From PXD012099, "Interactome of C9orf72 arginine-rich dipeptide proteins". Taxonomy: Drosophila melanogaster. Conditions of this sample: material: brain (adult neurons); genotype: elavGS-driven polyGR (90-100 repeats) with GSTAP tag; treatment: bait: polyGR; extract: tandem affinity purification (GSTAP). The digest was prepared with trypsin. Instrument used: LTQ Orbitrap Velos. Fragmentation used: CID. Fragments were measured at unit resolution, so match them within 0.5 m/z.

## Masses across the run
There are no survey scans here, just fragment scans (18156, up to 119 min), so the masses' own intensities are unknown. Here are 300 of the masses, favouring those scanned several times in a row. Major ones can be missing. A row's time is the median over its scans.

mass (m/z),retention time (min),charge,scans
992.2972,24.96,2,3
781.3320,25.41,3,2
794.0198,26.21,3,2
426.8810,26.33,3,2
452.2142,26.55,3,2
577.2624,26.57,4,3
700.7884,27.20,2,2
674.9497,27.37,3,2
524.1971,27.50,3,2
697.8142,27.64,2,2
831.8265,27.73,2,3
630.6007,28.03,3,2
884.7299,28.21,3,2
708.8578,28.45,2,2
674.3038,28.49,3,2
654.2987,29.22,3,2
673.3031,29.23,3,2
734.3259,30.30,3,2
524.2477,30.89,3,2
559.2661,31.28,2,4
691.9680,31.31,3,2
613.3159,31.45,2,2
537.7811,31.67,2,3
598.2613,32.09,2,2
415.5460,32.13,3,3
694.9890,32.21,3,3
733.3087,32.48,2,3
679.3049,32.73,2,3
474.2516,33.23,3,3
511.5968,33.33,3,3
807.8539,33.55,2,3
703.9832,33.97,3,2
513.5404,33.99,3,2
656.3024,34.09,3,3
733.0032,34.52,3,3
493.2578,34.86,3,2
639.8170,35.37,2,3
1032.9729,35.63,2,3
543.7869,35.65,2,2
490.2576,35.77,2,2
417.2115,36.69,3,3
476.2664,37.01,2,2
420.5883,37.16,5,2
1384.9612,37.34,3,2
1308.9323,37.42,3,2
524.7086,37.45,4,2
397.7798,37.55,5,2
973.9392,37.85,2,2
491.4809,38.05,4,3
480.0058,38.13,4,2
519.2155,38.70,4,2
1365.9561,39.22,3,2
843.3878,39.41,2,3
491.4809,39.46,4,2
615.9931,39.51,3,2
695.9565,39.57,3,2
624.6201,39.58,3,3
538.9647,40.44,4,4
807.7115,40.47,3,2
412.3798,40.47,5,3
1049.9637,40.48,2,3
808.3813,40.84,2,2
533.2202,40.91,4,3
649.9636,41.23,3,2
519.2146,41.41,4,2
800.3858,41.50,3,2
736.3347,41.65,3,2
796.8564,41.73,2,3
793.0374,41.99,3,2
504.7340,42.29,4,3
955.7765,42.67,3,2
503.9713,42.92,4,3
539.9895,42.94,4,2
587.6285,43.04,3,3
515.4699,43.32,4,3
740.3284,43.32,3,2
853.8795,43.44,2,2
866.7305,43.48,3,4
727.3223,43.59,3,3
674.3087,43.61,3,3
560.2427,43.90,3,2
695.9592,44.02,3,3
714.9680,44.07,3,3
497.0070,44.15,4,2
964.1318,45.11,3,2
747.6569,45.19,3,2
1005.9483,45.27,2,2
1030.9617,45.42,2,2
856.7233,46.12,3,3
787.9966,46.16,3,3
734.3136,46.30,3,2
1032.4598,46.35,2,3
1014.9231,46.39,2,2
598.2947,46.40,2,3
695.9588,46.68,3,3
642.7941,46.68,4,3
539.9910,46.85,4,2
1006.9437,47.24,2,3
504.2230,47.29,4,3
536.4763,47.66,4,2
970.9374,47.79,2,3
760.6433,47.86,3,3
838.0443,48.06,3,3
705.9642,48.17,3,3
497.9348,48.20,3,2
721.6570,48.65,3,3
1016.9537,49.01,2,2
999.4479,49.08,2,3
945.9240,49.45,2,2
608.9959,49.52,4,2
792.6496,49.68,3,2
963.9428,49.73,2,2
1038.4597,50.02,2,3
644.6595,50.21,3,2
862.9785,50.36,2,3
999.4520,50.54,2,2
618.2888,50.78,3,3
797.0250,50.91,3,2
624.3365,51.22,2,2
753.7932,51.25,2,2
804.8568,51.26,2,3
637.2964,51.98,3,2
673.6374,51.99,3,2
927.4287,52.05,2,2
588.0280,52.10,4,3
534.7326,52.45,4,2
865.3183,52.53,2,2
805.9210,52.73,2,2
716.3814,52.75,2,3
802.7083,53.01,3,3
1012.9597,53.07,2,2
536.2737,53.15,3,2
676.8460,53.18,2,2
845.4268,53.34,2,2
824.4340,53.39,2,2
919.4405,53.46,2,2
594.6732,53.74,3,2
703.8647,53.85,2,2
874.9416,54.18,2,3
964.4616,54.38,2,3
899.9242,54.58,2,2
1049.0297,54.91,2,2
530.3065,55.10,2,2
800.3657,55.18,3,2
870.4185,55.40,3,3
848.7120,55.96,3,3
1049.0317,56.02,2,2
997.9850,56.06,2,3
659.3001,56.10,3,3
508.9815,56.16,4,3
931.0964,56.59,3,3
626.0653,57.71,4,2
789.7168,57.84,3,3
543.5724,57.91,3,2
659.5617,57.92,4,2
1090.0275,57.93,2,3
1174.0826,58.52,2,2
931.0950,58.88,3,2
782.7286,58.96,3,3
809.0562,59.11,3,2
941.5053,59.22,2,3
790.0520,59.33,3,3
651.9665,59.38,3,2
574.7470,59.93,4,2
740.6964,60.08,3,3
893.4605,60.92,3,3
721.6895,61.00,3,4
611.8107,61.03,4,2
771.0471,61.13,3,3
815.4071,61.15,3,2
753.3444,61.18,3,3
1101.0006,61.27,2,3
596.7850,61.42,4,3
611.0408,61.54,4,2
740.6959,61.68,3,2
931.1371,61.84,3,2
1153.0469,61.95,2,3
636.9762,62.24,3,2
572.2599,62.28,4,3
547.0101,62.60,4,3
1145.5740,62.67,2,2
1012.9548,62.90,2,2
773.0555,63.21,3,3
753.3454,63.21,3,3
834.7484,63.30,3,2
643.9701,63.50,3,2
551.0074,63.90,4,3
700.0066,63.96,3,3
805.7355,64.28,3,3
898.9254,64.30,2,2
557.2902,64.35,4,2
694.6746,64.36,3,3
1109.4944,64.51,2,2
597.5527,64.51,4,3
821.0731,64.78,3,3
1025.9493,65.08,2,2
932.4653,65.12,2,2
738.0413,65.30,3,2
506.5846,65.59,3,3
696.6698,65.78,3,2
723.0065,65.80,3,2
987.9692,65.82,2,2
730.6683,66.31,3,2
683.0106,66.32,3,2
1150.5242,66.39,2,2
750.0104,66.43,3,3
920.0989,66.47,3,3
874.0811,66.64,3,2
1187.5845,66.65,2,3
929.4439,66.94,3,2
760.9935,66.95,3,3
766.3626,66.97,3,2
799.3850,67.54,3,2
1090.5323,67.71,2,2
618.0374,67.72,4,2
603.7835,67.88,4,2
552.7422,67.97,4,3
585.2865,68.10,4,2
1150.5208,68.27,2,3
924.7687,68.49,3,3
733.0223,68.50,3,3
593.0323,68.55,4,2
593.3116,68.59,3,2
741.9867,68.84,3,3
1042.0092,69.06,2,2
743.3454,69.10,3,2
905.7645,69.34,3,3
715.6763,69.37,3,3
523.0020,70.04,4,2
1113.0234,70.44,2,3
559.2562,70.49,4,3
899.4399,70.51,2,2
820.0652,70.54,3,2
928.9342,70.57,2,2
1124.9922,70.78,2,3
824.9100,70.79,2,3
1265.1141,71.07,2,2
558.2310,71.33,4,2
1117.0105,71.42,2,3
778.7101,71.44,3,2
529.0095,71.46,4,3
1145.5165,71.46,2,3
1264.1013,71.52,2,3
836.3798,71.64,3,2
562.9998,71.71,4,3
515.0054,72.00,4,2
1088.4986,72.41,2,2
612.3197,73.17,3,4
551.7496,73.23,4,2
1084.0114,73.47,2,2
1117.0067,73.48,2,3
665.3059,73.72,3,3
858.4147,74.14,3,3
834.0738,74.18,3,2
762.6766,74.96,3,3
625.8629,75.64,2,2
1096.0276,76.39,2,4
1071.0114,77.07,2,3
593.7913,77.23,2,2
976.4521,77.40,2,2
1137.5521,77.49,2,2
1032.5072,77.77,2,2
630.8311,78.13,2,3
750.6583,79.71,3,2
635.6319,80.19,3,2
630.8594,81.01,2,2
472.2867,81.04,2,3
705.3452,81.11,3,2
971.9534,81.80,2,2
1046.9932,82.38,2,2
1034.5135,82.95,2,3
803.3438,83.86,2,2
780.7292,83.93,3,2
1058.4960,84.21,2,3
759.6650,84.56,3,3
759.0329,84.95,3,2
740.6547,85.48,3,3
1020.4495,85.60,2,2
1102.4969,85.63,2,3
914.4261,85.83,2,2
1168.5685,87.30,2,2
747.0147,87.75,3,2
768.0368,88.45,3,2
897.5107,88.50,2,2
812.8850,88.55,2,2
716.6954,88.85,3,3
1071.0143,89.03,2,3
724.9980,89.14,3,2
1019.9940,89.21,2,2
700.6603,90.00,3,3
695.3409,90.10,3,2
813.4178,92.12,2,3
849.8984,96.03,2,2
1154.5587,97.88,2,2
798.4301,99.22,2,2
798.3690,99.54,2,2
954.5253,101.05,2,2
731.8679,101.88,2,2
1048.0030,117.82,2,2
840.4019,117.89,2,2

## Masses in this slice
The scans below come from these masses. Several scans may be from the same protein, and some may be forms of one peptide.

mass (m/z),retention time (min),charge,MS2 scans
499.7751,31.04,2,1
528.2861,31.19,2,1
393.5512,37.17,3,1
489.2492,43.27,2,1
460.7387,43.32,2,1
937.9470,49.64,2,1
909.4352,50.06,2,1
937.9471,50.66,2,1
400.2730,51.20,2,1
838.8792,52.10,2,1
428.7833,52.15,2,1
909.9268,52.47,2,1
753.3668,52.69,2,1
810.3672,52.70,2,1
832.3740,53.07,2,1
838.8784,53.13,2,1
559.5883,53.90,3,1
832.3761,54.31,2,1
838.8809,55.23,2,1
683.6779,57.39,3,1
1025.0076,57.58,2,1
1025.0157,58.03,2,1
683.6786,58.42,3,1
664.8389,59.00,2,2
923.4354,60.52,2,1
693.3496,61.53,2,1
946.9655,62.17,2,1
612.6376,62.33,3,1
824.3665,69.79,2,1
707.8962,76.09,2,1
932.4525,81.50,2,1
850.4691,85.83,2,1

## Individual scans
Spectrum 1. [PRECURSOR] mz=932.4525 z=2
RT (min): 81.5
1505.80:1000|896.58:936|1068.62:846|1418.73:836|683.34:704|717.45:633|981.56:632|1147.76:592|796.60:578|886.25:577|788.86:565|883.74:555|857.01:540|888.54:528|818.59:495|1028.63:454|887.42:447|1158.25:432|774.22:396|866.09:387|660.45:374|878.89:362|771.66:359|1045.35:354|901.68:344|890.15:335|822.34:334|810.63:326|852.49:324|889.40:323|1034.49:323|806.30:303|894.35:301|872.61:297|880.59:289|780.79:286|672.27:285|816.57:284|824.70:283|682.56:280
Sequence: (fo)-AGGVVEAAISYTGDVSDPK
Confidence: 0.40
Next best: anything else, 0.60
From: Pyruvate carboxylase (Pcb, Q0E9E2), if the peptide is right
What each peak is:
1505.80:1000 "b16"|896.58:936 "?"|1068.62:846 "y10"|1418.73:836 "b15"|683.34:704 "b8"|717.45:633 "y7"|981.56:632 "y9"|1147.76:592 "b12"|796.60:578 "b9"|886.25:577 "?"|788.86:565 "?"|883.74:555 "?"|857.01:540 "?"|888.54:528 "?"|818.59:495 "y8"|1028.63:454 "?"|887.42:447 "?"|1158.25:432 "?"|774.22:396 "?"|866.09:387 "?"|660.45:374 "y6"|878.89:362 "?"|771.66:359 "?"|1045.35:354 "?"|901.68:344 "?"|890.15:335 "?"|822.34:334 "?"|810.63:326 "?"|852.49:324 "?"|889.40:323 "?"|1034.49:323 "?"|806.30:303 "?"|894.35:301 "?"|872.61:297 "?"|880.59:289 "?"|780.79:286 "?"|672.27:285 "?"|816.57:284 "?"|824.70:283 "?"|682.56:280 "?"

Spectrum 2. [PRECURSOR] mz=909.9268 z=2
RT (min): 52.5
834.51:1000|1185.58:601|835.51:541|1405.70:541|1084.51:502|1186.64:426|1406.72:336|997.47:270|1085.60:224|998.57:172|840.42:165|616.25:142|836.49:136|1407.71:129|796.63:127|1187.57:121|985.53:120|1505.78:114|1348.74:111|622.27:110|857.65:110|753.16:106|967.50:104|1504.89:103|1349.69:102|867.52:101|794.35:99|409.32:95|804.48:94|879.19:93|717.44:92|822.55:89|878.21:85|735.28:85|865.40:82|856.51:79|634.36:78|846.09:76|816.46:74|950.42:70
Sequence: GAN(deam)AVGYTSYPDNVVYK
Confidence: 0.90
From: Pyruvate carboxylase (Pcb, Q0E9E2)
What each peak is:
834.51:1000 "y7"|1185.58:601 "y10"|835.51:541 "y7 isotope"|1405.70:541 "y12"|1084.51:502 "y9"|1186.64:426 "y10 isotope"|1406.72:336 "y12 isotope"|997.47:270 "y8"|1085.60:224 "y9 isotope"|998.57:172 "y8 isotope"|840.42:165 "?"|616.25:142 "b7-H2O"|836.49:136 "?"|1407.71:129 "?"|796.63:127 "?"|1187.57:121 "?"|985.53:120 "b10"|1505.78:114 "y13 isotope"|1348.74:111 "y11"|622.27:110 "y5"|857.65:110 "?"|753.16:106 "y13++"|967.50:104 "b10-H2O"|1504.89:103 "y13"|1349.69:102 "y11 isotope"|867.52:101 "?"|794.35:99 "a9"|409.32:95 "y3"|804.48:94 "b9-H2O"|879.19:93 "?"|717.44:92 "b8-H2O"|822.55:89 "b9"|878.21:85 "?"|735.28:85 "b8"|865.40:82 "?"|856.51:79 "?"|634.36:78 "b7"|846.09:76 "y15++"|816.46:74 "y7-H2O"|950.42:70 "?"

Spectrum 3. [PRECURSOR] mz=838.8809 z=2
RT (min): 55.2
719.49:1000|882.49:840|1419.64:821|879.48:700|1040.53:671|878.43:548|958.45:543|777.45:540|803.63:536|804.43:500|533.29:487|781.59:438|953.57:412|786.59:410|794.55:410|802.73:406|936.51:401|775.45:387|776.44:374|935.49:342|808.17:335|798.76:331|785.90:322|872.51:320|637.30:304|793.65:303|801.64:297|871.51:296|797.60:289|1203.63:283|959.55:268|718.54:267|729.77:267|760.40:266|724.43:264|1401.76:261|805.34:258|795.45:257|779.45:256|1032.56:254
Sequence: (cam)-TVSEYSAYWEQTR
Confidence: 0.70
Next best: anything else, 0.30
From: Pyruvate carboxylase (Pcb, Q0E9E2), if the peptide is right
What each peak is:
719.49:1000 "y5"|882.49:840 "y6"|1419.64:821 "y11"|879.48:700 "?"|1040.53:671 "y8"|878.43:548 "?"|958.45:543 "b8"|777.45:540 "?"|803.63:536 "?"|804.43:500 "?"|533.29:487 "y4"|781.59:438 "?"|953.57:412 "y7"|786.59:410 "?"|794.55:410 "?"|802.73:406 "?"|936.51:401 "?"|775.45:387 "?"|776.44:374 "?"|935.49:342 "?"|808.17:335 "?"|798.76:331 "?"|785.90:322 "?"|872.51:320 "?"|637.30:304 "b5"|793.65:303 "?"|801.64:297 "?"|871.51:296 "?"|797.60:289 "?"|1203.63:283 "y9"|959.55:268 "b8 isotope"|718.54:267 "?"|729.77:267 "?"|760.40:266 "?"|724.43:264 "b6"|1401.76:261 "b11"|805.34:258 "?"|795.45:257 "?"|779.45:256 "?"|1032.56:254 "?"

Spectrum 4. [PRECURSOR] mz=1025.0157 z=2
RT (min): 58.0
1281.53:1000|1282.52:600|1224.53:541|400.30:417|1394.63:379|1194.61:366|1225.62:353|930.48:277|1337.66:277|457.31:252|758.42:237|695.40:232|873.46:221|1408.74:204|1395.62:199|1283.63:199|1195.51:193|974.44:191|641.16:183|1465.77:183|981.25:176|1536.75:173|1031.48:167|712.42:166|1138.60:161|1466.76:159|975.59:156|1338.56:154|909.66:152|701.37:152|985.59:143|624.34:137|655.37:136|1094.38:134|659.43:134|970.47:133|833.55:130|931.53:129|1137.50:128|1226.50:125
Sequence: AGGVVEAAISYTGDVSD(cam)PKR
Confidence: 0.50
Next best: AGGVVEAAISYTGD(cam)VSDPKR, 0.15; anything else, 0.35
Localization is not certain.
From: Pyruvate carboxylase (Pcb, Q0E9E2), if the peptide is right
What each peak is under the best match:
1281.53:1000 "y11"|1282.52:600 "y11 isotope"|1224.53:541 "?"|400.30:417 "y3"|1394.63:379 "y12"|1194.61:366 "y10"|1225.62:353 "?"|930.48:277 "y8"|1337.66:277 "?"|457.31:252 "?"|758.42:237 "y6"|695.40:232 "?"|873.46:221 "y7"|1408.74:204 "?"|1395.62:199 "y12 isotope"|1283.63:199 "?"|1195.51:193 "y10 isotope"|974.44:191 "?"|641.16:183 "?"|1465.77:183 "y13"|981.25:176 "?"|1536.75:173 "y14"|1031.48:167 "y9"|712.42:166 "?"|1138.60:161 "?"|1466.76:159 "y13 isotope"|975.59:156 "?"|1338.56:154 "?"|909.66:152 "?"|701.37:152 "?"|985.59:143 "?"|624.34:137 "?"|655.37:136 "b8"|1094.38:134 "?"|659.43:134 "y5"|970.47:133 "?"|833.55:130 "y15++"|931.53:129 "y8 isotope"|1137.50:128 "?"|1226.50:125 "?"

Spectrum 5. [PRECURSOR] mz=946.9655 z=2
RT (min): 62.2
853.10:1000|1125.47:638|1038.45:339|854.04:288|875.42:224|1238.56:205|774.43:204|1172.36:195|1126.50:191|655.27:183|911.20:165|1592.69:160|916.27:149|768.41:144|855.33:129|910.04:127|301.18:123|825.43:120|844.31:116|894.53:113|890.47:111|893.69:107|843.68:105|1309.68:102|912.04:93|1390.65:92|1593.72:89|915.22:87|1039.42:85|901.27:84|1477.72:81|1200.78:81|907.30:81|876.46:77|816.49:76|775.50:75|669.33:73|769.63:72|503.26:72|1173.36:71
Sequence: no reliable match

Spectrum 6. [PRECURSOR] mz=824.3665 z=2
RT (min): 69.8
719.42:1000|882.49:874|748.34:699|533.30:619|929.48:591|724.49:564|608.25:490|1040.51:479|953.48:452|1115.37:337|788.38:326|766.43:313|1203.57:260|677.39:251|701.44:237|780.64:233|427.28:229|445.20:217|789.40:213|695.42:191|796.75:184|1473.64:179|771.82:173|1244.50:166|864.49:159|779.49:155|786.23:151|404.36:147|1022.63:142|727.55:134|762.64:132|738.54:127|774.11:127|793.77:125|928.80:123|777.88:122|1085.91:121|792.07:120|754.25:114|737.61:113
Sequence: no confident match

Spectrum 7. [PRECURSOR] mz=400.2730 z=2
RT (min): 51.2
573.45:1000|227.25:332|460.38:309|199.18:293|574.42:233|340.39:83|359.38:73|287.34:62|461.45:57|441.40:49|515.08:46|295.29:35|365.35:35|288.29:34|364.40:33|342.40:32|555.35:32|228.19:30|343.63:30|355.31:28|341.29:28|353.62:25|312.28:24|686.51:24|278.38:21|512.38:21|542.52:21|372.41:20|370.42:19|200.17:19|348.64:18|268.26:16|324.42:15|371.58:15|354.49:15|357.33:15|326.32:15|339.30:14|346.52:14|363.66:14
Sequence: LLITAIR
Confidence: 0.98
From: Pyruvate carboxylase (Pcb, Q0E9E2)
What each peak is:
573.45:1000 "y5"|227.25:332 "b2"|460.38:309 "y4"|199.18:293 "a2"|574.42:233 "y5 isotope"|340.39:83 "b3"|359.38:73 "y3"|287.34:62 "y5++"|461.45:57 "y4 isotope"|441.40:49 "b4"|515.08:46 "?"|295.29:35 "?"|365.35:35 "?"|288.29:34 "y2"|364.40:33 "?"|342.40:32 "?"|555.35:32 "y5-H2O"|228.19:30 "?"|343.63:30 "?"|355.31:28 "?"|341.29:28 "?"|353.62:25 "?"|312.28:24 "a3"|686.51:24 "y6"|278.38:21 "?"|512.38:21 "b5"|542.52:21 "?"|372.41:20 "?"|370.42:19 "?"|200.17:19 "?"|348.64:18 "?"|268.26:16 "?"|324.42:15 "?"|371.58:15 "?"|354.49:15 "?"|357.33:15 "?"|326.32:15 "?"|339.30:14 "?"|346.52:14 "?"|363.66:14 "?"

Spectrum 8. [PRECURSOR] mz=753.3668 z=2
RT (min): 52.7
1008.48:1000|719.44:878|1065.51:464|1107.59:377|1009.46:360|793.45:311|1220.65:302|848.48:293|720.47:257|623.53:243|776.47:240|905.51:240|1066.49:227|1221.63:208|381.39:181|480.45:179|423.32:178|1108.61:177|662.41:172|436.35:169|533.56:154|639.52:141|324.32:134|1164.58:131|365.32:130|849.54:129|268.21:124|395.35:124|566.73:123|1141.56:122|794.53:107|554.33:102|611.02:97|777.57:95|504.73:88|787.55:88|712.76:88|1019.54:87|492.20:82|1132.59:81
Sequence: E(cam)VLVC(cam)EGPEAFAK
Confidence: 0.65
Next best: anything else, 0.35
From: Pyruvate carboxylase (Pcb, Q0E9E2), if the peptide is right
What each peak is:
1008.48:1000 "y9"|719.44:878 "y7"|1065.51:464 "?"|1107.59:377 "y10"|1009.46:360 "y9 isotope"|793.45:311 "?"|1220.65:302 "y11"|848.48:293 "y8"|720.47:257 "y7 isotope"|623.53:243 "?"|776.47:240 "?"|905.51:240 "?"|1066.49:227 "?"|1221.63:208 "y11 isotope"|381.39:181 "b3-H2O"|480.45:179 "b4-H2O"|423.32:178 "?"|1108.61:177 "y10 isotope"|662.41:172 "y6"|436.35:169 "y4"|533.56:154 "?"|639.52:141 "?"|324.32:134 "?"|1164.58:131 "?"|365.32:130 "y3"|849.54:129 "y8 isotope"|268.21:124 "b2-H2O"|395.35:124 "?"|566.73:123 "?"|1141.56:122 "b10"|794.53:107 "?"|554.33:102 "y10++"|611.02:97 "y11++"|777.57:95 "?"|504.73:88 "y9++"|787.55:88 "b6"|712.76:88 "?"|1019.54:87 "?"|492.20:82 "?"|1132.59:81 "?"

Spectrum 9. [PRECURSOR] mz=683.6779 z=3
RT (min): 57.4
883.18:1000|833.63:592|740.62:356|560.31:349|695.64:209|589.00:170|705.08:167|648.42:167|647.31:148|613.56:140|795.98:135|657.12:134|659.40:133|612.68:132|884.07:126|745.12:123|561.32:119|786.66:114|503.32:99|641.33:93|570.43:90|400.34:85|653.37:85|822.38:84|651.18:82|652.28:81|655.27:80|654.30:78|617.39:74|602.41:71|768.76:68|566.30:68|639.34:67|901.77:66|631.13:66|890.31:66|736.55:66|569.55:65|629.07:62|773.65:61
Sequence: none found

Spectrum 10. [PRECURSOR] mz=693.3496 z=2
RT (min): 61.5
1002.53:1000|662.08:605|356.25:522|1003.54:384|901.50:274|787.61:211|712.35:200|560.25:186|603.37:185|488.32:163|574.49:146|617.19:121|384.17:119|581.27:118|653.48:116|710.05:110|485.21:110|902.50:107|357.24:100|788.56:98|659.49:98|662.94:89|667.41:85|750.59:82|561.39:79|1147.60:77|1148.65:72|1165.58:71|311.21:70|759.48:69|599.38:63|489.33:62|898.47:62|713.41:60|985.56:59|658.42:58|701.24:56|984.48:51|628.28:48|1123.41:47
Sequence: (cam)-YYTNLADELVK
Confidence: 0.85
Next best: anything else, 0.15
From: Pyruvate carboxylase (Pcb, Q0E9E2)
What each peak is:
1002.53:1000 "y9"|662.08:605 "?"|356.25:522 "a2"|1003.54:384 "y9 isotope"|901.50:274 "y8"|787.61:211 "y7"|712.35:200 "b5"|560.25:186 "?"|603.37:185 "y5"|488.32:163 "y4"|574.49:146 "y10-H2O++"|617.19:121 "?"|384.17:119 "b2"|581.27:118 "b4-H2O"|653.48:116 "?"|710.05:110 "?"|485.21:110 "b3"|902.50:107 "y8 isotope"|357.24:100 "?"|788.56:98 "y7 isotope"|659.49:98 "?"|662.94:89 "?"|667.41:85 "?"|750.59:82 "?"|561.39:79 "?"|1147.60:77 "y10-H2O"|1148.65:72 "?"|1165.58:71 "y10"|311.21:70 "?"|759.48:69 "?"|599.38:63 "b4"|489.33:62 "y4 isotope"|898.47:62 "b7"|713.41:60 "b5 isotope"|985.56:59 "y9-NH3"|658.42:58 "?"|701.24:56 "?"|984.48:51 "y9-H2O"|628.28:48 "?"|1123.41:47 "b9-NH3"

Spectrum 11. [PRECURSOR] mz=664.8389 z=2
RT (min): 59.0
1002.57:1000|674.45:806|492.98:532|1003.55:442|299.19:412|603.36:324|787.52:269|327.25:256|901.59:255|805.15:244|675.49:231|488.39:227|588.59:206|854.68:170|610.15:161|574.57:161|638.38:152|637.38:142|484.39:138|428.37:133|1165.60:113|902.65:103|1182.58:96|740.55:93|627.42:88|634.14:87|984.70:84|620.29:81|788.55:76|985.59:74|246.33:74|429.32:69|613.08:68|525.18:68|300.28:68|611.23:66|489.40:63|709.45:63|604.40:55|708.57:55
Compared with scan 10, the neutral mass is about 57.02 Da lighter. The peaks in common include that scan's y4, y5, y7, y8 and y9. Moved by the same mass: scan 10's b2 to 327.25, b3 to 428.37.
Sequence: YYTNLADELVK
Confidence: 0.99
From: Pyruvate carboxylase (Pcb, Q0E9E2)
What each peak is:
1002.57:1000 "y9"|674.45:806 "y6"|492.98:532 "y9-H2O++"|1003.55:442 "y9 isotope"|299.19:412 "a2"|603.36:324 "y5"|787.52:269 "y7"|327.25:256 "b2"|901.59:255 "y8"|805.15:244 "?"|675.49:231 "y6 isotope"|488.39:227 "y4"|588.59:206 "?"|854.68:170 "?"|610.15:161 "?"|574.57:161 "y10-H2O++"|638.38:152 "b5-NH3"|637.38:142 "b5-H2O"|484.39:138 "?"|428.37:133 "b3"|1165.60:113 "y10 or b10-NH3"|902.65:103 "y8 isotope"|1182.58:96 "b10"|740.55:93 "?"|627.42:88 "a5"|634.14:87 "?"|984.70:84 "y9-H2O"|620.29:81 "?"|788.55:76 "y7 isotope"|985.59:74 "?"|246.33:74 "y2"|429.32:69 "?"|613.08:68 "?"|525.18:68 "b4-NH3"|300.28:68 "?"|611.23:66 "?"|489.40:63 "y4 isotope"|709.45:63 "b6-NH3"|604.40:55 "y5 isotope"|708.57:55 "b6-H2O"

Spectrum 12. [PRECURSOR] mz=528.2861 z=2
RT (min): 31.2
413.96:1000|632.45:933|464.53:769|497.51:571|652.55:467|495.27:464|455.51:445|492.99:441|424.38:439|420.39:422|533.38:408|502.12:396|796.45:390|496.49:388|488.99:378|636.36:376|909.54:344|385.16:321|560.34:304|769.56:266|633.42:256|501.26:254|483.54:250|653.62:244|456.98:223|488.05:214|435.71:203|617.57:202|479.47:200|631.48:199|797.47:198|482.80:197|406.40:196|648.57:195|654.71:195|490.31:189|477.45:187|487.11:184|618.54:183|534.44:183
Sequence: (cam)-AGTHVLC(cam)IK
Confidence: 0.55
Next best: AGTH(cam)VLC(cam)IK, 0.10; anything else, 0.35
Localization is not certain.
From: Pyruvate carboxylase (Pcb, Q0E9E2), if the peptide is right
What each peak is under the best match:
413.96:1000 "?"|632.45:933 "y5"|464.53:769 "y8++"|497.51:571 "?"|652.55:467 "?"|495.27:464 "?"|455.51:445 "?"|492.99:441 "?"|424.38:439 "b4"|420.39:422 "y3"|533.38:408 "y4"|502.12:396 "?"|796.45:390 "b7"|496.49:388 "?"|488.99:378 "?"|636.36:376 "b6"|909.54:344 "b8"|385.16:321 "?"|560.34:304 "?"|769.56:266 "y6"|633.42:256 "y5 isotope"|501.26:254 "?"|483.54:250 "?"|653.62:244 "?"|456.98:223 "?"|488.05:214 "?"|435.71:203 "?"|617.57:202 "?"|479.47:200 "?"|631.48:199 "?"|797.47:198 "b7 isotope"|482.80:197 "?"|406.40:196 "?"|648.57:195 "?"|654.71:195 "?"|490.31:189 "?"|477.45:187 "?"|487.11:184 "?"|618.54:183 "?"|534.44:183 "y4 isotope"

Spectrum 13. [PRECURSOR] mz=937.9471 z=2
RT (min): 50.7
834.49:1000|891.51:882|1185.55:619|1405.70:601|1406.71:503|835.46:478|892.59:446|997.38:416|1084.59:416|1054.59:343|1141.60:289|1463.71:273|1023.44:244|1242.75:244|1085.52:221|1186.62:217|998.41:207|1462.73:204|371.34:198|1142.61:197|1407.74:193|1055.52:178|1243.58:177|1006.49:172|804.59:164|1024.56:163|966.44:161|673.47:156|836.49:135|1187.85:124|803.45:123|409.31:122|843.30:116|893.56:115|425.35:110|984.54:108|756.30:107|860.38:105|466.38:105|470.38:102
Sequence: unidentified

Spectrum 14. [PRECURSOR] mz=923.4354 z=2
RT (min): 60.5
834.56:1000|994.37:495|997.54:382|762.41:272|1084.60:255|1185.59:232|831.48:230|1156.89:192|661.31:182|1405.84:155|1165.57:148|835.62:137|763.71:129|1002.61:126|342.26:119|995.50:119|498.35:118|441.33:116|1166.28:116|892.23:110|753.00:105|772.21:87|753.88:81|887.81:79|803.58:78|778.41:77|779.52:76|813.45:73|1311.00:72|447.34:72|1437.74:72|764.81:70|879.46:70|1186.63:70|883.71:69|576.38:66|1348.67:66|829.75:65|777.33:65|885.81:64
Compared with scan 2, the neutral mass is about 27.02 Da heavier. Recurring here: that scan's y7, y8, y9, y10, y11, y12 and y13++. Moved by the same mass: that scan's b7 to 661.31, b8 to 762.41.
Sequence: (fo)-GANAVGYTSYPDNVVYK
Confidence: 0.85
Next best: anything else, 0.15
From: Pyruvate carboxylase (Pcb, Q0E9E2)
What each peak is:
834.56:1000 "y7"|994.37:495 "b10-H2O"|997.54:382 "y8"|762.41:272 "b8"|1084.60:255 "y9"|1185.59:232 "y10"|831.48:230 "b9-H2O"|1156.89:192 "?"|661.31:182 "b7"|1405.84:155 "y12"|1165.57:148 "?"|835.62:137 "y7 isotope"|763.71:129 "?"|1002.61:126 "?"|342.26:119 "b4"|995.50:119 "?"|498.35:118 "b6"|441.33:116 "b5"|1166.28:116 "?"|892.23:110 "?"|753.00:105 "y13++"|772.21:87 "?"|753.88:81 "?"|887.81:79 "?"|803.58:78 "?"|778.41:77 "?"|779.52:76 "?"|813.45:73 "?"|1311.00:72 "?"|447.34:72 "?"|1437.74:72 "b14"|764.81:70 "?"|879.46:70 "?"|1186.63:70 "y10 isotope"|883.71:69 "?"|576.38:66 "?"|1348.67:66 "y11"|829.75:65 "?"|777.33:65 "?"|885.81:64 "?"

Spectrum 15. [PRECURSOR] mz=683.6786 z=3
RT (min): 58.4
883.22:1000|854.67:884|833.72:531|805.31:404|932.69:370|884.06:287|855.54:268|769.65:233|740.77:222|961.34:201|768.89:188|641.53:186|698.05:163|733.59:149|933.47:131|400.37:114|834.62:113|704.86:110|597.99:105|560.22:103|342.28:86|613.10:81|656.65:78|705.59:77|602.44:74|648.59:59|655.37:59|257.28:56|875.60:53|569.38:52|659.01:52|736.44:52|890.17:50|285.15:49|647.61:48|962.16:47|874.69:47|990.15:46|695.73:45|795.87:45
Sequence: AGGVVEAAISYTGD(cam)VSDPKR
Confidence: 0.35
Next best: AGGVVEAAISYTGDVSD(cam)PKR, 0.30; anything else, 0.35
Localization is not certain.
From: Pyruvate carboxylase (Pcb, Q0E9E2), if the peptide is right
What each peak is under the best match:
883.22:1000 "y16++"|854.67:884 "?"|833.72:531 "y15++"|805.31:404 "?"|932.69:370 "y17++"|884.06:287 "?"|855.54:268 "?"|769.65:233 "?"|740.77:222 "?"|961.34:201 "y18++"|768.89:188 "y14++"|641.53:186 "y11++"|698.05:163 "y12++"|733.59:149 "y13++"|933.47:131 "?"|400.37:114 "y3"|834.62:113 "?"|704.86:110 "?"|597.99:105 "y10++"|560.22:103 "b12++"|342.28:86 "?"|613.10:81 "?"|656.65:78 "?"|705.59:77 "?"|602.44:74 "y5"|648.59:59 "?"|655.37:59 "b8"|257.28:56 "?"|875.60:53 "?"|569.38:52 "?"|659.01:52 "?"|736.44:52 "?"|890.17:50 "?"|285.15:49 "b4"|647.61:48 "?"|962.16:47 "?"|874.69:47 "?"|990.15:46 "?"|695.73:45 "?"|795.87:45 "?"

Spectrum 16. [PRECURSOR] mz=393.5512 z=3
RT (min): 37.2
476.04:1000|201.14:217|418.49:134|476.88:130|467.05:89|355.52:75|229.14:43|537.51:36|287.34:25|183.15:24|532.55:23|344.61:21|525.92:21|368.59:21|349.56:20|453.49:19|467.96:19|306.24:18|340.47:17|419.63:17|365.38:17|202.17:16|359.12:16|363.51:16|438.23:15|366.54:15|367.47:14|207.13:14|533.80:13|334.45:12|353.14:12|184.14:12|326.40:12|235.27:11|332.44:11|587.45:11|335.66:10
Sequence: no reliable match

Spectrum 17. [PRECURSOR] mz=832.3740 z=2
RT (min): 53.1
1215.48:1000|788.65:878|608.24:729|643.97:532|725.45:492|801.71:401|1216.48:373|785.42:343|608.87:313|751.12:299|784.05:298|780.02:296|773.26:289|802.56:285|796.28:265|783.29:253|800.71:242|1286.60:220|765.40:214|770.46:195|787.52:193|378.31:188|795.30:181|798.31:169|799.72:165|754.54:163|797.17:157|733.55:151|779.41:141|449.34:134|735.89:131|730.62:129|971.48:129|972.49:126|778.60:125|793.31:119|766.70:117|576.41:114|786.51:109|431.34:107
Sequence: TLYAPFE(cam)C(cam)TTTM(ox)R
Confidence: 0.40
Next best: anything else, 0.60
From: Pyruvate carboxylase (Pcb, Q0E9E2), if the peptide is right
What each peak is:
1215.48:1000 "y9"|788.65:878 "?"|608.24:729 "y9++ or y5-NH3"|643.97:532 "y10++"|725.45:492 "y11++"|801.71:401 "?"|1216.48:373 "y9 isotope"|785.42:343 "y6"|608.87:313 "?"|751.12:299 "?"|784.05:298 "?"|780.02:296 "?"|773.26:289 "?"|802.56:285 "?"|796.28:265 "?"|783.29:253 "?"|800.71:242 "?"|1286.60:220 "y10"|765.40:214 "?"|770.46:195 "?"|787.52:193 "?"|378.31:188 "b3"|795.30:181 "?"|798.31:169 "?"|799.72:165 "?"|754.54:163 "?"|797.17:157 "?"|733.55:151 "?"|779.41:141 "?"|449.34:134 "b4"|735.89:131 "?"|730.62:129 "?"|971.48:129 "y7"|972.49:126 "?"|778.60:125 "?"|793.31:119 "?"|766.70:117 "?"|576.41:114 "?"|786.51:109 "y6 isotope"|431.34:107 "b4-H2O"

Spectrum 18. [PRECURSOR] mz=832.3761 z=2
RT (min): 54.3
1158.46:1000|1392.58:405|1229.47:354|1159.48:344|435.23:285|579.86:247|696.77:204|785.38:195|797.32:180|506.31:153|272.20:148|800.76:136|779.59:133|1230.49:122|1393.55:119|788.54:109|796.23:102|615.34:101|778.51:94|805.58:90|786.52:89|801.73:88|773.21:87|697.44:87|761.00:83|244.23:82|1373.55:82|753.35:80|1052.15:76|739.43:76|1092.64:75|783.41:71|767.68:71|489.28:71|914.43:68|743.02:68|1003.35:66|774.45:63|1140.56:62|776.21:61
Sequence: (cam)-TLYAPFEC(cam)TTTM(ox)R
Confidence: 0.75
Next best: anything else, 0.25
From: Pyruvate carboxylase (Pcb, Q0E9E2), if the peptide is right
What each peak is:
1158.46:1000 "y9"|1392.58:405 "y11"|1229.47:354 "y10"|1159.48:344 "y9 isotope"|435.23:285 "b3"|579.86:247 "y9++"|696.77:204 "y11++"|785.38:195 "y6"|797.32:180 "?"|506.31:153 "b4"|272.20:148 "b2"|800.76:136 "?"|779.59:133 "?"|1230.49:122 "y10 isotope"|1393.55:119 "y11 isotope"|788.54:109 "?"|796.23:102 "?"|615.34:101 "y10++"|778.51:94 "?"|805.58:90 "?"|786.52:89 "y6 isotope"|801.73:88 "?"|773.21:87 "?"|697.44:87 "?"|761.00:83 "?"|244.23:82 "a2"|1373.55:82 "?"|753.35:80 "y12++"|1052.15:76 "?"|739.43:76 "?"|1092.64:75 "?"|783.41:71 "?"|767.68:71 "?"|489.28:71 "b4-NH3"|914.43:68 "y7"|743.02:68 "?"|1003.35:66 "?"|774.45:63 "?"|1140.56:62 "b9"|776.21:61 "?"

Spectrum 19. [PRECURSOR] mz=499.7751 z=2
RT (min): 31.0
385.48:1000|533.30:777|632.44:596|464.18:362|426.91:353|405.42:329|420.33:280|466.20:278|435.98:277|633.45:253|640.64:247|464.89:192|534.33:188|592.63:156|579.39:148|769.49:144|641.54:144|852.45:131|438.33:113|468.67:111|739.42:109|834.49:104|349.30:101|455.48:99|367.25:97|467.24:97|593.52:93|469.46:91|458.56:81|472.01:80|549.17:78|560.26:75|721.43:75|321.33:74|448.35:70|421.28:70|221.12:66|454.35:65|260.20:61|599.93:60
Sequence: AGTHVLC(cam)IK
Confidence: 0.99
From: Pyruvate carboxylase (Pcb, Q0E9E2)
What each peak is:
385.48:1000 "y6++"|533.30:777 "y4"|632.44:596 "y5"|464.18:362 "y8++"|426.91:353 "b8++ or y7-H2O++"|405.42:329 "?"|420.33:280 "y3"|466.20:278 "b5"|435.98:277 "y7++"|633.45:253 "y5 isotope"|640.64:247 "?"|464.89:192 "?"|534.33:188 "y4 isotope"|592.63:156 "?"|579.39:148 "b6"|769.49:144 "y6"|641.54:144 "?"|852.45:131 "b8"|438.33:113 "a5"|468.67:111 "?"|739.42:109 "b7"|834.49:104 "b8-H2O"|349.30:101 "b4-H2O"|455.48:99 "y8-H2O++"|367.25:97 "b4"|467.24:97 "b5 isotope"|593.52:93 "?"|469.46:91 "?"|458.56:81 "?"|472.01:80 "?"|549.17:78 "?"|560.26:75 "?"|721.43:75 "b7-H2O"|321.33:74 "?"|448.35:70 "b5-H2O"|421.28:70 "y3 isotope"|221.12:66 "?"|454.35:65 "?"|260.20:61 "y2"|599.93:60 "?"

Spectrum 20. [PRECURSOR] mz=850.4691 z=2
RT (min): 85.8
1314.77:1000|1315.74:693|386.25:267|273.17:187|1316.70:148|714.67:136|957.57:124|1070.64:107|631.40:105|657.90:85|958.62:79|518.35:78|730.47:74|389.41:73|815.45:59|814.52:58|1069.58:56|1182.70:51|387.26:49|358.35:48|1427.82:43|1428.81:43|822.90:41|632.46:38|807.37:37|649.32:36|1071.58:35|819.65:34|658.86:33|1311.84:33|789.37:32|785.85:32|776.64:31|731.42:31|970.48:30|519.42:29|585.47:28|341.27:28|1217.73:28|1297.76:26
Sequence: (cam)-TNIPFLLNVLENQK
Confidence: 0.70
Next best: anything else, 0.30
From: Pyruvate carboxylase (Pcb, Q0E9E2), if the peptide is right
What each peak is:
1314.77:1000 "y11"|1315.74:693 "y11 isotope"|386.25:267 "b3"|273.17:187 "b2"|1316.70:148 "?"|714.67:136 "y12++"|957.57:124 "y8"|1070.64:107 "y9"|631.40:105 "y5"|657.90:85 "y11++"|958.62:79 "y8 isotope"|518.35:78 "y4"|730.47:74 "y6"|389.41:73 "y3"|815.45:59 "?"|814.52:58 "?"|1069.58:56 "b9"|1182.70:51 "b10"|387.26:49 "b3 isotope"|358.35:48 "a3"|1427.82:43 "y12"|1428.81:43 "y12 isotope"|822.90:41 "?"|632.46:38 "y5 isotope"|807.37:37 "?"|649.32:36 "?"|1071.58:35 "y9 isotope"|819.65:34 "?"|658.86:33 "?"|1311.84:33 "b11"|789.37:32 "?"|785.85:32 "?"|776.64:31 "?"|731.42:31 "y6 isotope"|970.48:30 "b8"|519.42:29 "y4 isotope"|585.47:28 "?"|341.27:28 "?"|1217.73:28 "y10"|1297.76:26 "y11-NH3"

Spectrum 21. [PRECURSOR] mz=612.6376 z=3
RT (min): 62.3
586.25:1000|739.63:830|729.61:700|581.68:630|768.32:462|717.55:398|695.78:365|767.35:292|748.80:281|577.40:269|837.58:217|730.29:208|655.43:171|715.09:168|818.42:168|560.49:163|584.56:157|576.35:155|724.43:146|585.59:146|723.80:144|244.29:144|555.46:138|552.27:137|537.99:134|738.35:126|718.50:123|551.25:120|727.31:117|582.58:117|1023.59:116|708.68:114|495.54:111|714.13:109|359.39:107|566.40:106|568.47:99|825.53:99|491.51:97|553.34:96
Sequence: AGGVVEAAISYTGDVSDPK
Confidence: 0.99
From: Pyruvate carboxylase (Pcb, Q0E9E2)
What each peak is:
586.25:1000 "?"|739.63:830 "b16++"|729.61:700 "?"|581.68:630 "?"|768.32:462 "b9"|717.55:398 "y7"|695.78:365 "b15++"|767.35:292 "?"|748.80:281 "?"|577.40:269 "?"|837.58:217 "b10-H2O"|730.29:208 "?"|655.43:171 "b8"|715.09:168 "?"|818.42:168 "y8"|560.49:163 "b12++"|584.56:157 "b7"|576.35:155 "?"|724.43:146 "?"|585.59:146 "?"|723.80:144 "?"|244.29:144 "y2"|555.46:138 "?"|552.27:137 "?"|537.99:134 "?"|738.35:126 "?"|718.50:123 "y7 isotope"|551.25:120 "?"|727.31:117 "y14++"|582.58:117 "?"|1023.59:116 "?"|708.68:114 "?"|495.54:111 "?"|714.13:109 "?"|359.39:107 "y3"|566.40:106 "b7-H2O"|568.47:99 "?"|825.53:99 "?"|491.51:97 "y9++"|553.34:96 "?"

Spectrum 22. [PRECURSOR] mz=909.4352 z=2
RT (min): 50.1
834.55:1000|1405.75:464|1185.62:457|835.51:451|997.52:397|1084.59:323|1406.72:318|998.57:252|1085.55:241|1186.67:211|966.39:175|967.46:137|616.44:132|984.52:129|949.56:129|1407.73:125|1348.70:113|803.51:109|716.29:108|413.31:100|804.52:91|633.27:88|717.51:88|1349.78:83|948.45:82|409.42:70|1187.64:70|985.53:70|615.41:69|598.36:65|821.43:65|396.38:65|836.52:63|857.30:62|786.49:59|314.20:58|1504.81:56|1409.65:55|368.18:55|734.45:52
Relative to scan 2, this peptide measures about 0.98 Da lighter. Recurring here: scan 2's y3, y7, y8, y9, y10, y11, y12 and y13.
Sequence: GANAVGYTSYPDNVVYK
Confidence: 0.99
From: Pyruvate carboxylase (Pcb, Q0E9E2)
What each peak is:
834.55:1000 "y7"|1405.75:464 "y12"|1185.62:457 "y10"|835.51:451 "y7 isotope"|997.52:397 "y8"|1084.59:323 "y9"|1406.72:318 "y12 isotope"|998.57:252 "y8 isotope"|1085.55:241 "y9 isotope"|1186.67:211 "y10 isotope"|966.39:175 "b10-H2O"|967.46:137 "?"|616.44:132 "b7-NH3"|984.52:129 "b10"|949.56:129 "?"|1407.73:125 "?"|1348.70:113 "y11"|803.51:109 "b9-H2O"|716.29:108 "b8-H2O"|413.31:100 "b5"|804.52:91 "?"|633.27:88 "b7"|717.51:88 "?"|1349.78:83 "y11 isotope"|948.45:82 "?"|409.42:70 "y3"|1187.64:70 "?"|985.53:70 "b10 isotope"|615.41:69 "b7-H2O"|598.36:65 "?"|821.43:65 "b9"|396.38:65 "b5-NH3"|836.52:63 "?"|857.30:62 "?"|786.49:59 "?"|314.20:58 "b4"|1504.81:56 "y13"|1409.65:55 "b14"|368.18:55 "?"|734.45:52 "b8"

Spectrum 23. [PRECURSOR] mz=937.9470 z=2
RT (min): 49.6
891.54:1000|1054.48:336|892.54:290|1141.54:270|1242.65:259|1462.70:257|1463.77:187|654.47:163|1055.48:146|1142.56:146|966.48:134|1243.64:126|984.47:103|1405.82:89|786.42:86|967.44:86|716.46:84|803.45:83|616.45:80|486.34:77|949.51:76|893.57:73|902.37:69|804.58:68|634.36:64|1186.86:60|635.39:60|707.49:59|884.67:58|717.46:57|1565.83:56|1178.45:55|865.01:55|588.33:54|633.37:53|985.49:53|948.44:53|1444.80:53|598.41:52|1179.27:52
Sequence: GANAVGYTSYPD(cam)NVVYK
Confidence: 0.35
Next best: anything else, 0.65
From: Pyruvate carboxylase (Pcb, Q0E9E2), if the peptide is right
What each peak is:
891.54:1000 "y7"|1054.48:336 "y8"|892.54:290 "y7 isotope"|1141.54:270 "y9"|1242.65:259 "y10"|1462.70:257 "y12"|1463.77:187 "y12 isotope"|654.47:163 "?"|1055.48:146 "y8 isotope"|1142.56:146 "y9 isotope"|966.48:134 "b10-H2O"|1243.64:126 "y10 isotope"|984.47:103 "b10"|1405.82:89 "y11"|786.42:86 "?"|967.44:86 "?"|716.46:84 "b8-H2O"|803.45:83 "b9-H2O"|616.45:80 "?"|486.34:77 "?"|949.51:76 "?"|893.57:73 "?"|902.37:69 "?"|804.58:68 "?"|634.36:64 "?"|1186.86:60 "?"|635.39:60 "?"|707.49:59 "?"|884.67:58 "?"|717.46:57 "?"|1565.83:56 "b15"|1178.45:55 "?"|865.01:55 "?"|588.33:54 "?"|633.37:53 "b7"|985.49:53 "b10 isotope"|948.44:53 "?"|1444.80:53 "y12-H2O"|598.41:52 "?"|1179.27:52 "?"

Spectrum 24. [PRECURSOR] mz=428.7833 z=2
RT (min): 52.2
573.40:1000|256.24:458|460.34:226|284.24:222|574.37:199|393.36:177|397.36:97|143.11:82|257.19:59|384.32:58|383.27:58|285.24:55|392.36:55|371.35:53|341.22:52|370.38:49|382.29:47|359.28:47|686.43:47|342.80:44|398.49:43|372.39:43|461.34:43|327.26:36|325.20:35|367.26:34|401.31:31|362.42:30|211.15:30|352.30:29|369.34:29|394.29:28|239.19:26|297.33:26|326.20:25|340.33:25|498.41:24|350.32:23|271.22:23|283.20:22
Compared with scan 7, this peptide measures about 57.02 Da heavier. Shared peaks include scan 7's y3, y4, y5 and y6. Moved by the same mass: that scan's b2 to 284.24, b3 to 397.36, b4 to 498.41.
Sequence: (cam)-LLITAIR
Confidence: 0.70
Next best: anything else, 0.30
From: Pyruvate carboxylase (Pcb, Q0E9E2), if the peptide is right
What each peak is:
573.40:1000 "y5"|256.24:458 "a2"|460.34:226 "y4"|284.24:222 "b2"|574.37:199 "y5 isotope"|393.36:177 "?"|397.36:97 "b3"|143.11:82 "a1"|257.19:59 "?"|384.32:58 "?"|383.27:58 "?"|285.24:55 "?"|392.36:55 "?"|371.35:53 "?"|341.22:52 "?"|370.38:49 "?"|382.29:47 "?"|359.28:47 "y3"|686.43:47 "y6"|342.80:44 "?"|398.49:43 "?"|372.39:43 "?"|461.34:43 "y4 isotope"|327.26:36 "?"|325.20:35 "?"|367.26:34 "?"|401.31:31 "?"|362.42:30 "?"|211.15:30 "?"|352.30:29 "?"|369.34:29 "a3"|394.29:28 "?"|239.19:26 "?"|297.33:26 "?"|326.20:25 "?"|340.33:25 "?"|498.41:24 "b4"|350.32:23 "?"|271.22:23 "y2-NH3"|283.20:22 "?"

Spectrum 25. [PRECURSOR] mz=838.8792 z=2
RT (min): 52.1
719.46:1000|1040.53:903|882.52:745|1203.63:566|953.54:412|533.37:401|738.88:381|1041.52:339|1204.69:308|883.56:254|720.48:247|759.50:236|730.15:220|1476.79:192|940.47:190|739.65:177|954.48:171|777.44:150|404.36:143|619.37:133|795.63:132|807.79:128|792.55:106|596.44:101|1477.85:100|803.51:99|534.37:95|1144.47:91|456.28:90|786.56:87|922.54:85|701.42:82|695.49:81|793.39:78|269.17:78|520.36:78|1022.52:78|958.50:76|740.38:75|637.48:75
Sequence: TVSE(cam)YSAYWEQTR
Confidence: 0.90
From: Pyruvate carboxylase (Pcb, Q0E9E2)
What each peak is:
719.46:1000 "y5"|1040.53:903 "y8"|882.52:745 "y6"|1203.63:566 "y9"|953.54:412 "y7"|533.37:401 "y4"|738.88:381 "y11++"|1041.52:339 "y8 isotope"|1204.69:308 "y9 isotope"|883.56:254 "y6 isotope"|720.48:247 "y5 isotope"|759.50:236 "?"|730.15:220 "y11-H2O++"|1476.79:192 "y11"|940.47:190 "b8-H2O"|739.65:177 "?"|954.48:171 "y7 isotope"|777.44:150 "b7-H2O"|404.36:143 "y3"|619.37:133 "b5-H2O"|795.63:132 "?"|807.79:128 "?"|792.55:106 "?"|596.44:101 "?"|1477.85:100 "y11 isotope"|803.51:99 "?"|534.37:95 "y4 isotope"|1144.47:91 "b9"|456.28:90 "b4-H2O"|786.56:87 "?"|922.54:85 "?"|701.42:82 "y5-H2O"|695.49:81 "y10++"|793.39:78 "?"|269.17:78 "?"|520.36:78 "?"|1022.52:78 "y8-H2O"|958.50:76 "b8"|740.38:75 "?"|637.48:75 "b5"

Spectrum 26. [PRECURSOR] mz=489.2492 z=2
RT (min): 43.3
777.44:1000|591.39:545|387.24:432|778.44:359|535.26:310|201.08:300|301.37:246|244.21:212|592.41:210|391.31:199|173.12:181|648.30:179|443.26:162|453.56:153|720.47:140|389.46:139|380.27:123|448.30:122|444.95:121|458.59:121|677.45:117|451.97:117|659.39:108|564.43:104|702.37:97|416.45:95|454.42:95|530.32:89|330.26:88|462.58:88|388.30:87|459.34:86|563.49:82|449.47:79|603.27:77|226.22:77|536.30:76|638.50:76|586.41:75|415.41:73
Sequence: unknown

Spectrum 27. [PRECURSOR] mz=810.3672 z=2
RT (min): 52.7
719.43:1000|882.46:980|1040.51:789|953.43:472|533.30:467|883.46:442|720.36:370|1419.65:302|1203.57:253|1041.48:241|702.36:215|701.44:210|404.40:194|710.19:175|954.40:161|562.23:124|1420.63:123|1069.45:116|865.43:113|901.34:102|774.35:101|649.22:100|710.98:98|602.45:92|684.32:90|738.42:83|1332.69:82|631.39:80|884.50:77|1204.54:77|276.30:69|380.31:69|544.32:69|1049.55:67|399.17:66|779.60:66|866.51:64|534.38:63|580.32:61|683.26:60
Compared with scan 25, this peptide measures about 57.02 Da lighter. The peaks in common include scan 25's y3, y4, y5, y6, y7, y8 and y9. Shifted by that mass: that scan's b5 to 580.32, b8 to 901.34, y11 to 1419.65.
Sequence: TVSEYSAYWEQTR
Confidence: 0.99
From: Pyruvate carboxylase (Pcb, Q0E9E2)
What each peak is:
719.43:1000 "y5"|882.46:980 "y6"|1040.51:789 "y8"|953.43:472 "y7"|533.30:467 "y4"|883.46:442 "y6 isotope"|720.36:370 "y5 isotope"|1419.65:302 "y11"|1203.57:253 "y9"|1041.48:241 "y8 isotope"|702.36:215 "y5-NH3"|701.44:210 "y5-H2O or y11-H2O++"|404.40:194 "y3"|710.19:175 "?"|954.40:161 "y7 isotope"|562.23:124 "b5-H2O"|1420.63:123 "y11 isotope"|1069.45:116 "b9-H2O"|865.43:113 "y6-NH3"|901.34:102 "b8"|774.35:101 "?"|649.22:100 "b6-H2O"|710.98:98 "?"|602.45:92 "y9++"|684.32:90 "?"|738.42:83 "b7"|1332.69:82 "y10"|631.39:80 "?"|884.50:77 "?"|1204.54:77 "y9 isotope"|276.30:69 "y2"|380.31:69 "?"|544.32:69 "?"|1049.55:67 "?"|399.17:66 "b4-H2O"|779.60:66 "?"|866.51:64 "y6-NH3 isotope"|534.38:63 "y4 isotope"|580.32:61 "b5"|683.26:60 "?"

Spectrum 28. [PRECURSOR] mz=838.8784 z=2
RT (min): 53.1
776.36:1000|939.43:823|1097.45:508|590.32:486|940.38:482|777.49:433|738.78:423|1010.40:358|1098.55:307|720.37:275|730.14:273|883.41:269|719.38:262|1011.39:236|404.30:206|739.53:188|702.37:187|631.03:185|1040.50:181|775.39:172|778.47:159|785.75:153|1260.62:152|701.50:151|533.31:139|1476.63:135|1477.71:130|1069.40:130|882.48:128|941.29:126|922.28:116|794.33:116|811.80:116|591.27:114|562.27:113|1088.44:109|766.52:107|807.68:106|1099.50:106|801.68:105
Same precursor as scan 25. A modification may sit on another residue here, which would move the fragments between the two sites. Recurring here: scan 25's y3, y11 and y11++.
Sequence: TVSEYSAYWE(cam)QTR
Confidence: 0.75
Next best: anything else, 0.25
From: Pyruvate carboxylase (Pcb, Q0E9E2), if the peptide is right
What each peak is:
776.36:1000 "y5"|939.43:823 "y6"|1097.45:508 "y8"|590.32:486 "y4"|940.38:482 "y6 isotope"|777.49:433 "y5 isotope"|738.78:423 "y11++"|1010.40:358 "y7"|1098.55:307 "y8 isotope"|720.37:275 "b7-H2O"|730.14:273 "?"|883.41:269 "b8-H2O"|719.38:262 "?"|1011.39:236 "y7 isotope"|404.30:206 "y3"|739.53:188 "?"|702.37:187 "?"|631.03:185 "y9++"|1040.50:181 "?"|775.39:172 "?"|778.47:159 "?"|785.75:153 "?"|1260.62:152 "y9"|701.50:151 "?"|533.31:139 "?"|1476.63:135 "y11"|1477.71:130 "y11 isotope"|1069.40:130 "b9-H2O"|882.48:128 "?"|941.29:126 "?"|922.28:116 "?"|794.33:116 "?"|811.80:116 "?"|591.27:114 "y4 isotope"|562.27:113 "b5-H2O"|1088.44:109 "?"|766.52:107 "?"|807.68:106 "?"|1099.50:106 "?"|801.68:105 "?"

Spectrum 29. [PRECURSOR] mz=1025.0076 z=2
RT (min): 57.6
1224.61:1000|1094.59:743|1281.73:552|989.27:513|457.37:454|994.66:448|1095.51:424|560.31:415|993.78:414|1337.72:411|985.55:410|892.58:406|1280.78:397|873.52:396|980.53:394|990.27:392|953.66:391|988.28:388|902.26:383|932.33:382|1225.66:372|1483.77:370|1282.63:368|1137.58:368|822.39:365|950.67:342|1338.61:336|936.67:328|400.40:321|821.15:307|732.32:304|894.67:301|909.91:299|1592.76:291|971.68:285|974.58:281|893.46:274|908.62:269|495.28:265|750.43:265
Sequence: unknown

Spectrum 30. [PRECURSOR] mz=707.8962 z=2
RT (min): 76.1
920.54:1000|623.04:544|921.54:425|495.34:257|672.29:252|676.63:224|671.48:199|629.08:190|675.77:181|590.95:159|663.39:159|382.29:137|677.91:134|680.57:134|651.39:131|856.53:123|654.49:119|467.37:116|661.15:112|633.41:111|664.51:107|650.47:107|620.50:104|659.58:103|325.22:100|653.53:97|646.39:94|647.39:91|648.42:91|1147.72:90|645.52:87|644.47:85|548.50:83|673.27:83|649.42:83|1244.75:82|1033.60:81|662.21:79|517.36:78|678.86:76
Sequence: (cam)-IPNIPFQM(ox)LLR
Confidence: 0.90
From: Pyruvate carboxylase (Pcb, Q0E9E2)
What each peak is:
920.54:1000 "y7"|623.04:544 "y10++"|921.54:425 "y7 isotope"|495.34:257 "b4"|672.29:252 "?"|676.63:224 "y5"|671.48:199 "?"|629.08:190 "?"|675.77:181 "?"|590.95:159 "?"|663.39:159 "?"|382.29:137 "b3"|677.91:134 "?"|680.57:134 "?"|651.39:131 "?"|856.53:123 "?"|654.49:119 "?"|467.37:116 "a4"|661.15:112 "?"|633.41:111 "?"|664.51:107 "?"|650.47:107 "?"|620.50:104 "?"|659.58:103 "?"|325.22:100 "?"|653.53:97 "?"|646.39:94 "?"|647.39:91 "?"|648.42:91 "?"|1147.72:90 "y9"|645.52:87 "?"|644.47:85 "?"|548.50:83 "y4"|673.27:83 "?"|649.42:83 "?"|1244.75:82 "y10"|1033.60:81 "y8"|662.21:79 "?"|517.36:78 "y8++"|678.86:76 "?"

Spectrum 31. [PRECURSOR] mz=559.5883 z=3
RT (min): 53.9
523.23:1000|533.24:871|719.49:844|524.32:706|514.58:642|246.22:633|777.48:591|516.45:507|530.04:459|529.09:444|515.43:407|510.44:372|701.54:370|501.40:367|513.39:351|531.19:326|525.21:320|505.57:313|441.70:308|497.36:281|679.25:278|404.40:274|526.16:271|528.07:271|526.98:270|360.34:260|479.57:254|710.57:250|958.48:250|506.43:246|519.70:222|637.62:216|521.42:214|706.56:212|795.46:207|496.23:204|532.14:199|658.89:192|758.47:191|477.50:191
Same neutral mass as scan 25, in a different charge state, but 2 min later. A modification may sit on another residue here, which would move the fragments between the two sites. Recurring here: scan 25's b8, y3, y4 and y5.
Sequence: (cam)-TVSEYSAYWEQTR
Confidence: 0.60
Next best: TVSE(cam)YSAYWEQTR, 0.10; anything else, 0.30
Localization is not certain.
From: Pyruvate carboxylase (Pcb, Q0E9E2), if the peptide is right
What each peak is under the best match:
523.23:1000 "?"|533.24:871 "y4"|719.49:844 "y5"|524.32:706 "?"|514.58:642 "?"|246.22:633 "?"|777.48:591 "?"|516.45:507 "?"|530.04:459 "?"|529.09:444 "?"|515.43:407 "?"|510.44:372 "?"|701.54:370 "b11++"|501.40:367 "?"|513.39:351 "?"|531.19:326 "?"|525.21:320 "?"|505.57:313 "?"|441.70:308 "y6++"|497.36:281 "?"|679.25:278 "?"|404.40:274 "y3"|526.16:271 "?"|528.07:271 "?"|526.98:270 "?"|360.34:260 "y5++"|479.57:254 "?"|710.57:250 "y11++"|958.48:250 "b8"|506.43:246 "?"|519.70:222 "?"|637.62:216 "b10++"|521.42:214 "?"|706.56:212 "?"|795.46:207 "b7"|496.23:204 "?"|532.14:199 "?"|658.89:192 "?"|758.47:191 "?"|477.50:191 "y7++"

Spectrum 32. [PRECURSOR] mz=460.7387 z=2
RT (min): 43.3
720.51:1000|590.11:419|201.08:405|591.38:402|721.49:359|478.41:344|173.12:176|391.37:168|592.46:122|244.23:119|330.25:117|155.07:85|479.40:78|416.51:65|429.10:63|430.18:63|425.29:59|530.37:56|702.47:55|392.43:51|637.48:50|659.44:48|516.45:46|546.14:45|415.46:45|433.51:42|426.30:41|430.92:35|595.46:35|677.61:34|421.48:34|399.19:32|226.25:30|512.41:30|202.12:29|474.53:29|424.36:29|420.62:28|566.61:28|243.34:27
Sequence: AEELSFPK
Confidence: 0.99
From: Pyruvate carboxylase (Pcb, Q0E9E2)
What each peak is:
720.51:1000 "y6"|590.11:419 "?"|201.08:405 "b2"|591.38:402 "y5"|721.49:359 "y6 isotope"|478.41:344 "y4"|173.12:176 "a2"|391.37:168 "y3"|592.46:122 "y5 isotope"|244.23:119 "y2"|330.25:117 "b3"|155.07:85 "?"|479.40:78 "y4 isotope"|416.51:65 "?"|429.10:63 "?"|430.18:63 "?"|425.29:59 "?"|530.37:56 "b5"|702.47:55 "y6-H2O"|392.43:51 "y3 isotope"|637.48:50 "?"|659.44:48 "b6-H2O"|516.45:46 "?"|546.14:45 "?"|415.46:45 "?"|433.51:42 "?"|426.30:41 "?"|430.92:35 "?"|595.46:35 "?"|677.61:34 "?"|421.48:34 "?"|399.19:32 "?"|226.25:30 "y2-H2O"|512.41:30 "b5-H2O"|202.12:29 "?"|474.53:29 "?"|424.36:29 "?"|420.62:28 "?"|566.61:28 "?"|243.34:27 "?"

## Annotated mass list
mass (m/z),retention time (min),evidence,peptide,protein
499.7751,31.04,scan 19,AGTHVLC(cam)IK,Pcb
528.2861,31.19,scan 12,(cam)-AGTHVLC(cam)IK (uncertain),"Pcb, if the peptide is right"
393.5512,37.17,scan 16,no label,-
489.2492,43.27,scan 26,no label,-
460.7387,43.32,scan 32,AEELSFPK,Pcb
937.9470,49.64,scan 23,GANAVGYTSYPD(cam)NVVYK (only a guess),"Pcb, if the peptide is right"
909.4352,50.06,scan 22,GANAVGYTSYPDNVVYK,Pcb
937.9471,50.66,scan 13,no label,-
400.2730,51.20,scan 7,LLITAIR,Pcb
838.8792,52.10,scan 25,TVSE(cam)YSAYWEQTR,Pcb
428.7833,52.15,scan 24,(cam)-LLITAIR (uncertain),"Pcb, if the peptide is right"
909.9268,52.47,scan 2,GAN(deam)AVGYTSYPDNVVYK,Pcb
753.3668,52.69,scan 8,E(cam)VLVC(cam)EGPEAFAK (uncertain),"Pcb, if the peptide is right"
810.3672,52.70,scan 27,TVSEYSAYWEQTR,Pcb
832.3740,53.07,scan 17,TLYAPFE(cam)C(cam)TTTM(ox)R (only a guess),"Pcb, if the peptide is right"
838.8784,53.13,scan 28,TVSEYSAYWE(cam)QTR (uncertain),"Pcb, if the peptide is right"
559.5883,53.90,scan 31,(cam)-TVSEYSAYWEQTR (uncertain),"Pcb, if the peptide is right"
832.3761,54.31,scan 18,(cam)-TLYAPFEC(cam)TTTM(ox)R (uncertain),"Pcb, if the peptide is right"
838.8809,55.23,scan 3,(cam)-TVSEYSAYWEQTR (uncertain),"Pcb, if the peptide is right"
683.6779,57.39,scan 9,no label,-
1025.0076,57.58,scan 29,no label,-
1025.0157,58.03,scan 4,AGGVVEAAISYTGDVSD(cam)PKR (uncertain),"Pcb, if the peptide is right"
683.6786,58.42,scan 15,AGGVVEAAISYTGD(cam)VSDPKR (only a guess),"Pcb, if the peptide is right"
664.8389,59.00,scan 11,YYTNLADELVK,Pcb
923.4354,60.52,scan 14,(fo)-GANAVGYTSYPDNVVYK,Pcb
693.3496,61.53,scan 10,(cam)-YYTNLADELVK,Pcb
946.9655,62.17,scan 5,no label,-
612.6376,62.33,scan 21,AGGVVEAAISYTGDVSDPK,Pcb
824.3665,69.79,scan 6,no label,-
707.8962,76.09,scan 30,(cam)-IPNIPFQM(ox)LLR,Pcb
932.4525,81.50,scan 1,(fo)-AGGVVEAAISYTGDVSDPK (only a guess),"Pcb, if the peptide is right"
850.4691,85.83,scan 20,(cam)-TNIPFLLNVLENQK (uncertain),"Pcb, if the peptide is right"

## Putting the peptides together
- Scans 2, 7, 10, 11, 14, 19, 21, 22, 25, 27, 30 and 32: 8 peptides of Pyruvate carboxylase (Pcb, Q0E9E2). These scans cover residues 653-680, 715-733, 741-760, 773-779, 849-861 and 954-961 of its 1197 residues. Scans 1, 3, 4, 8, 12, 15, 17, 18, 20, 23, 24, 28 and 31 may belong here too.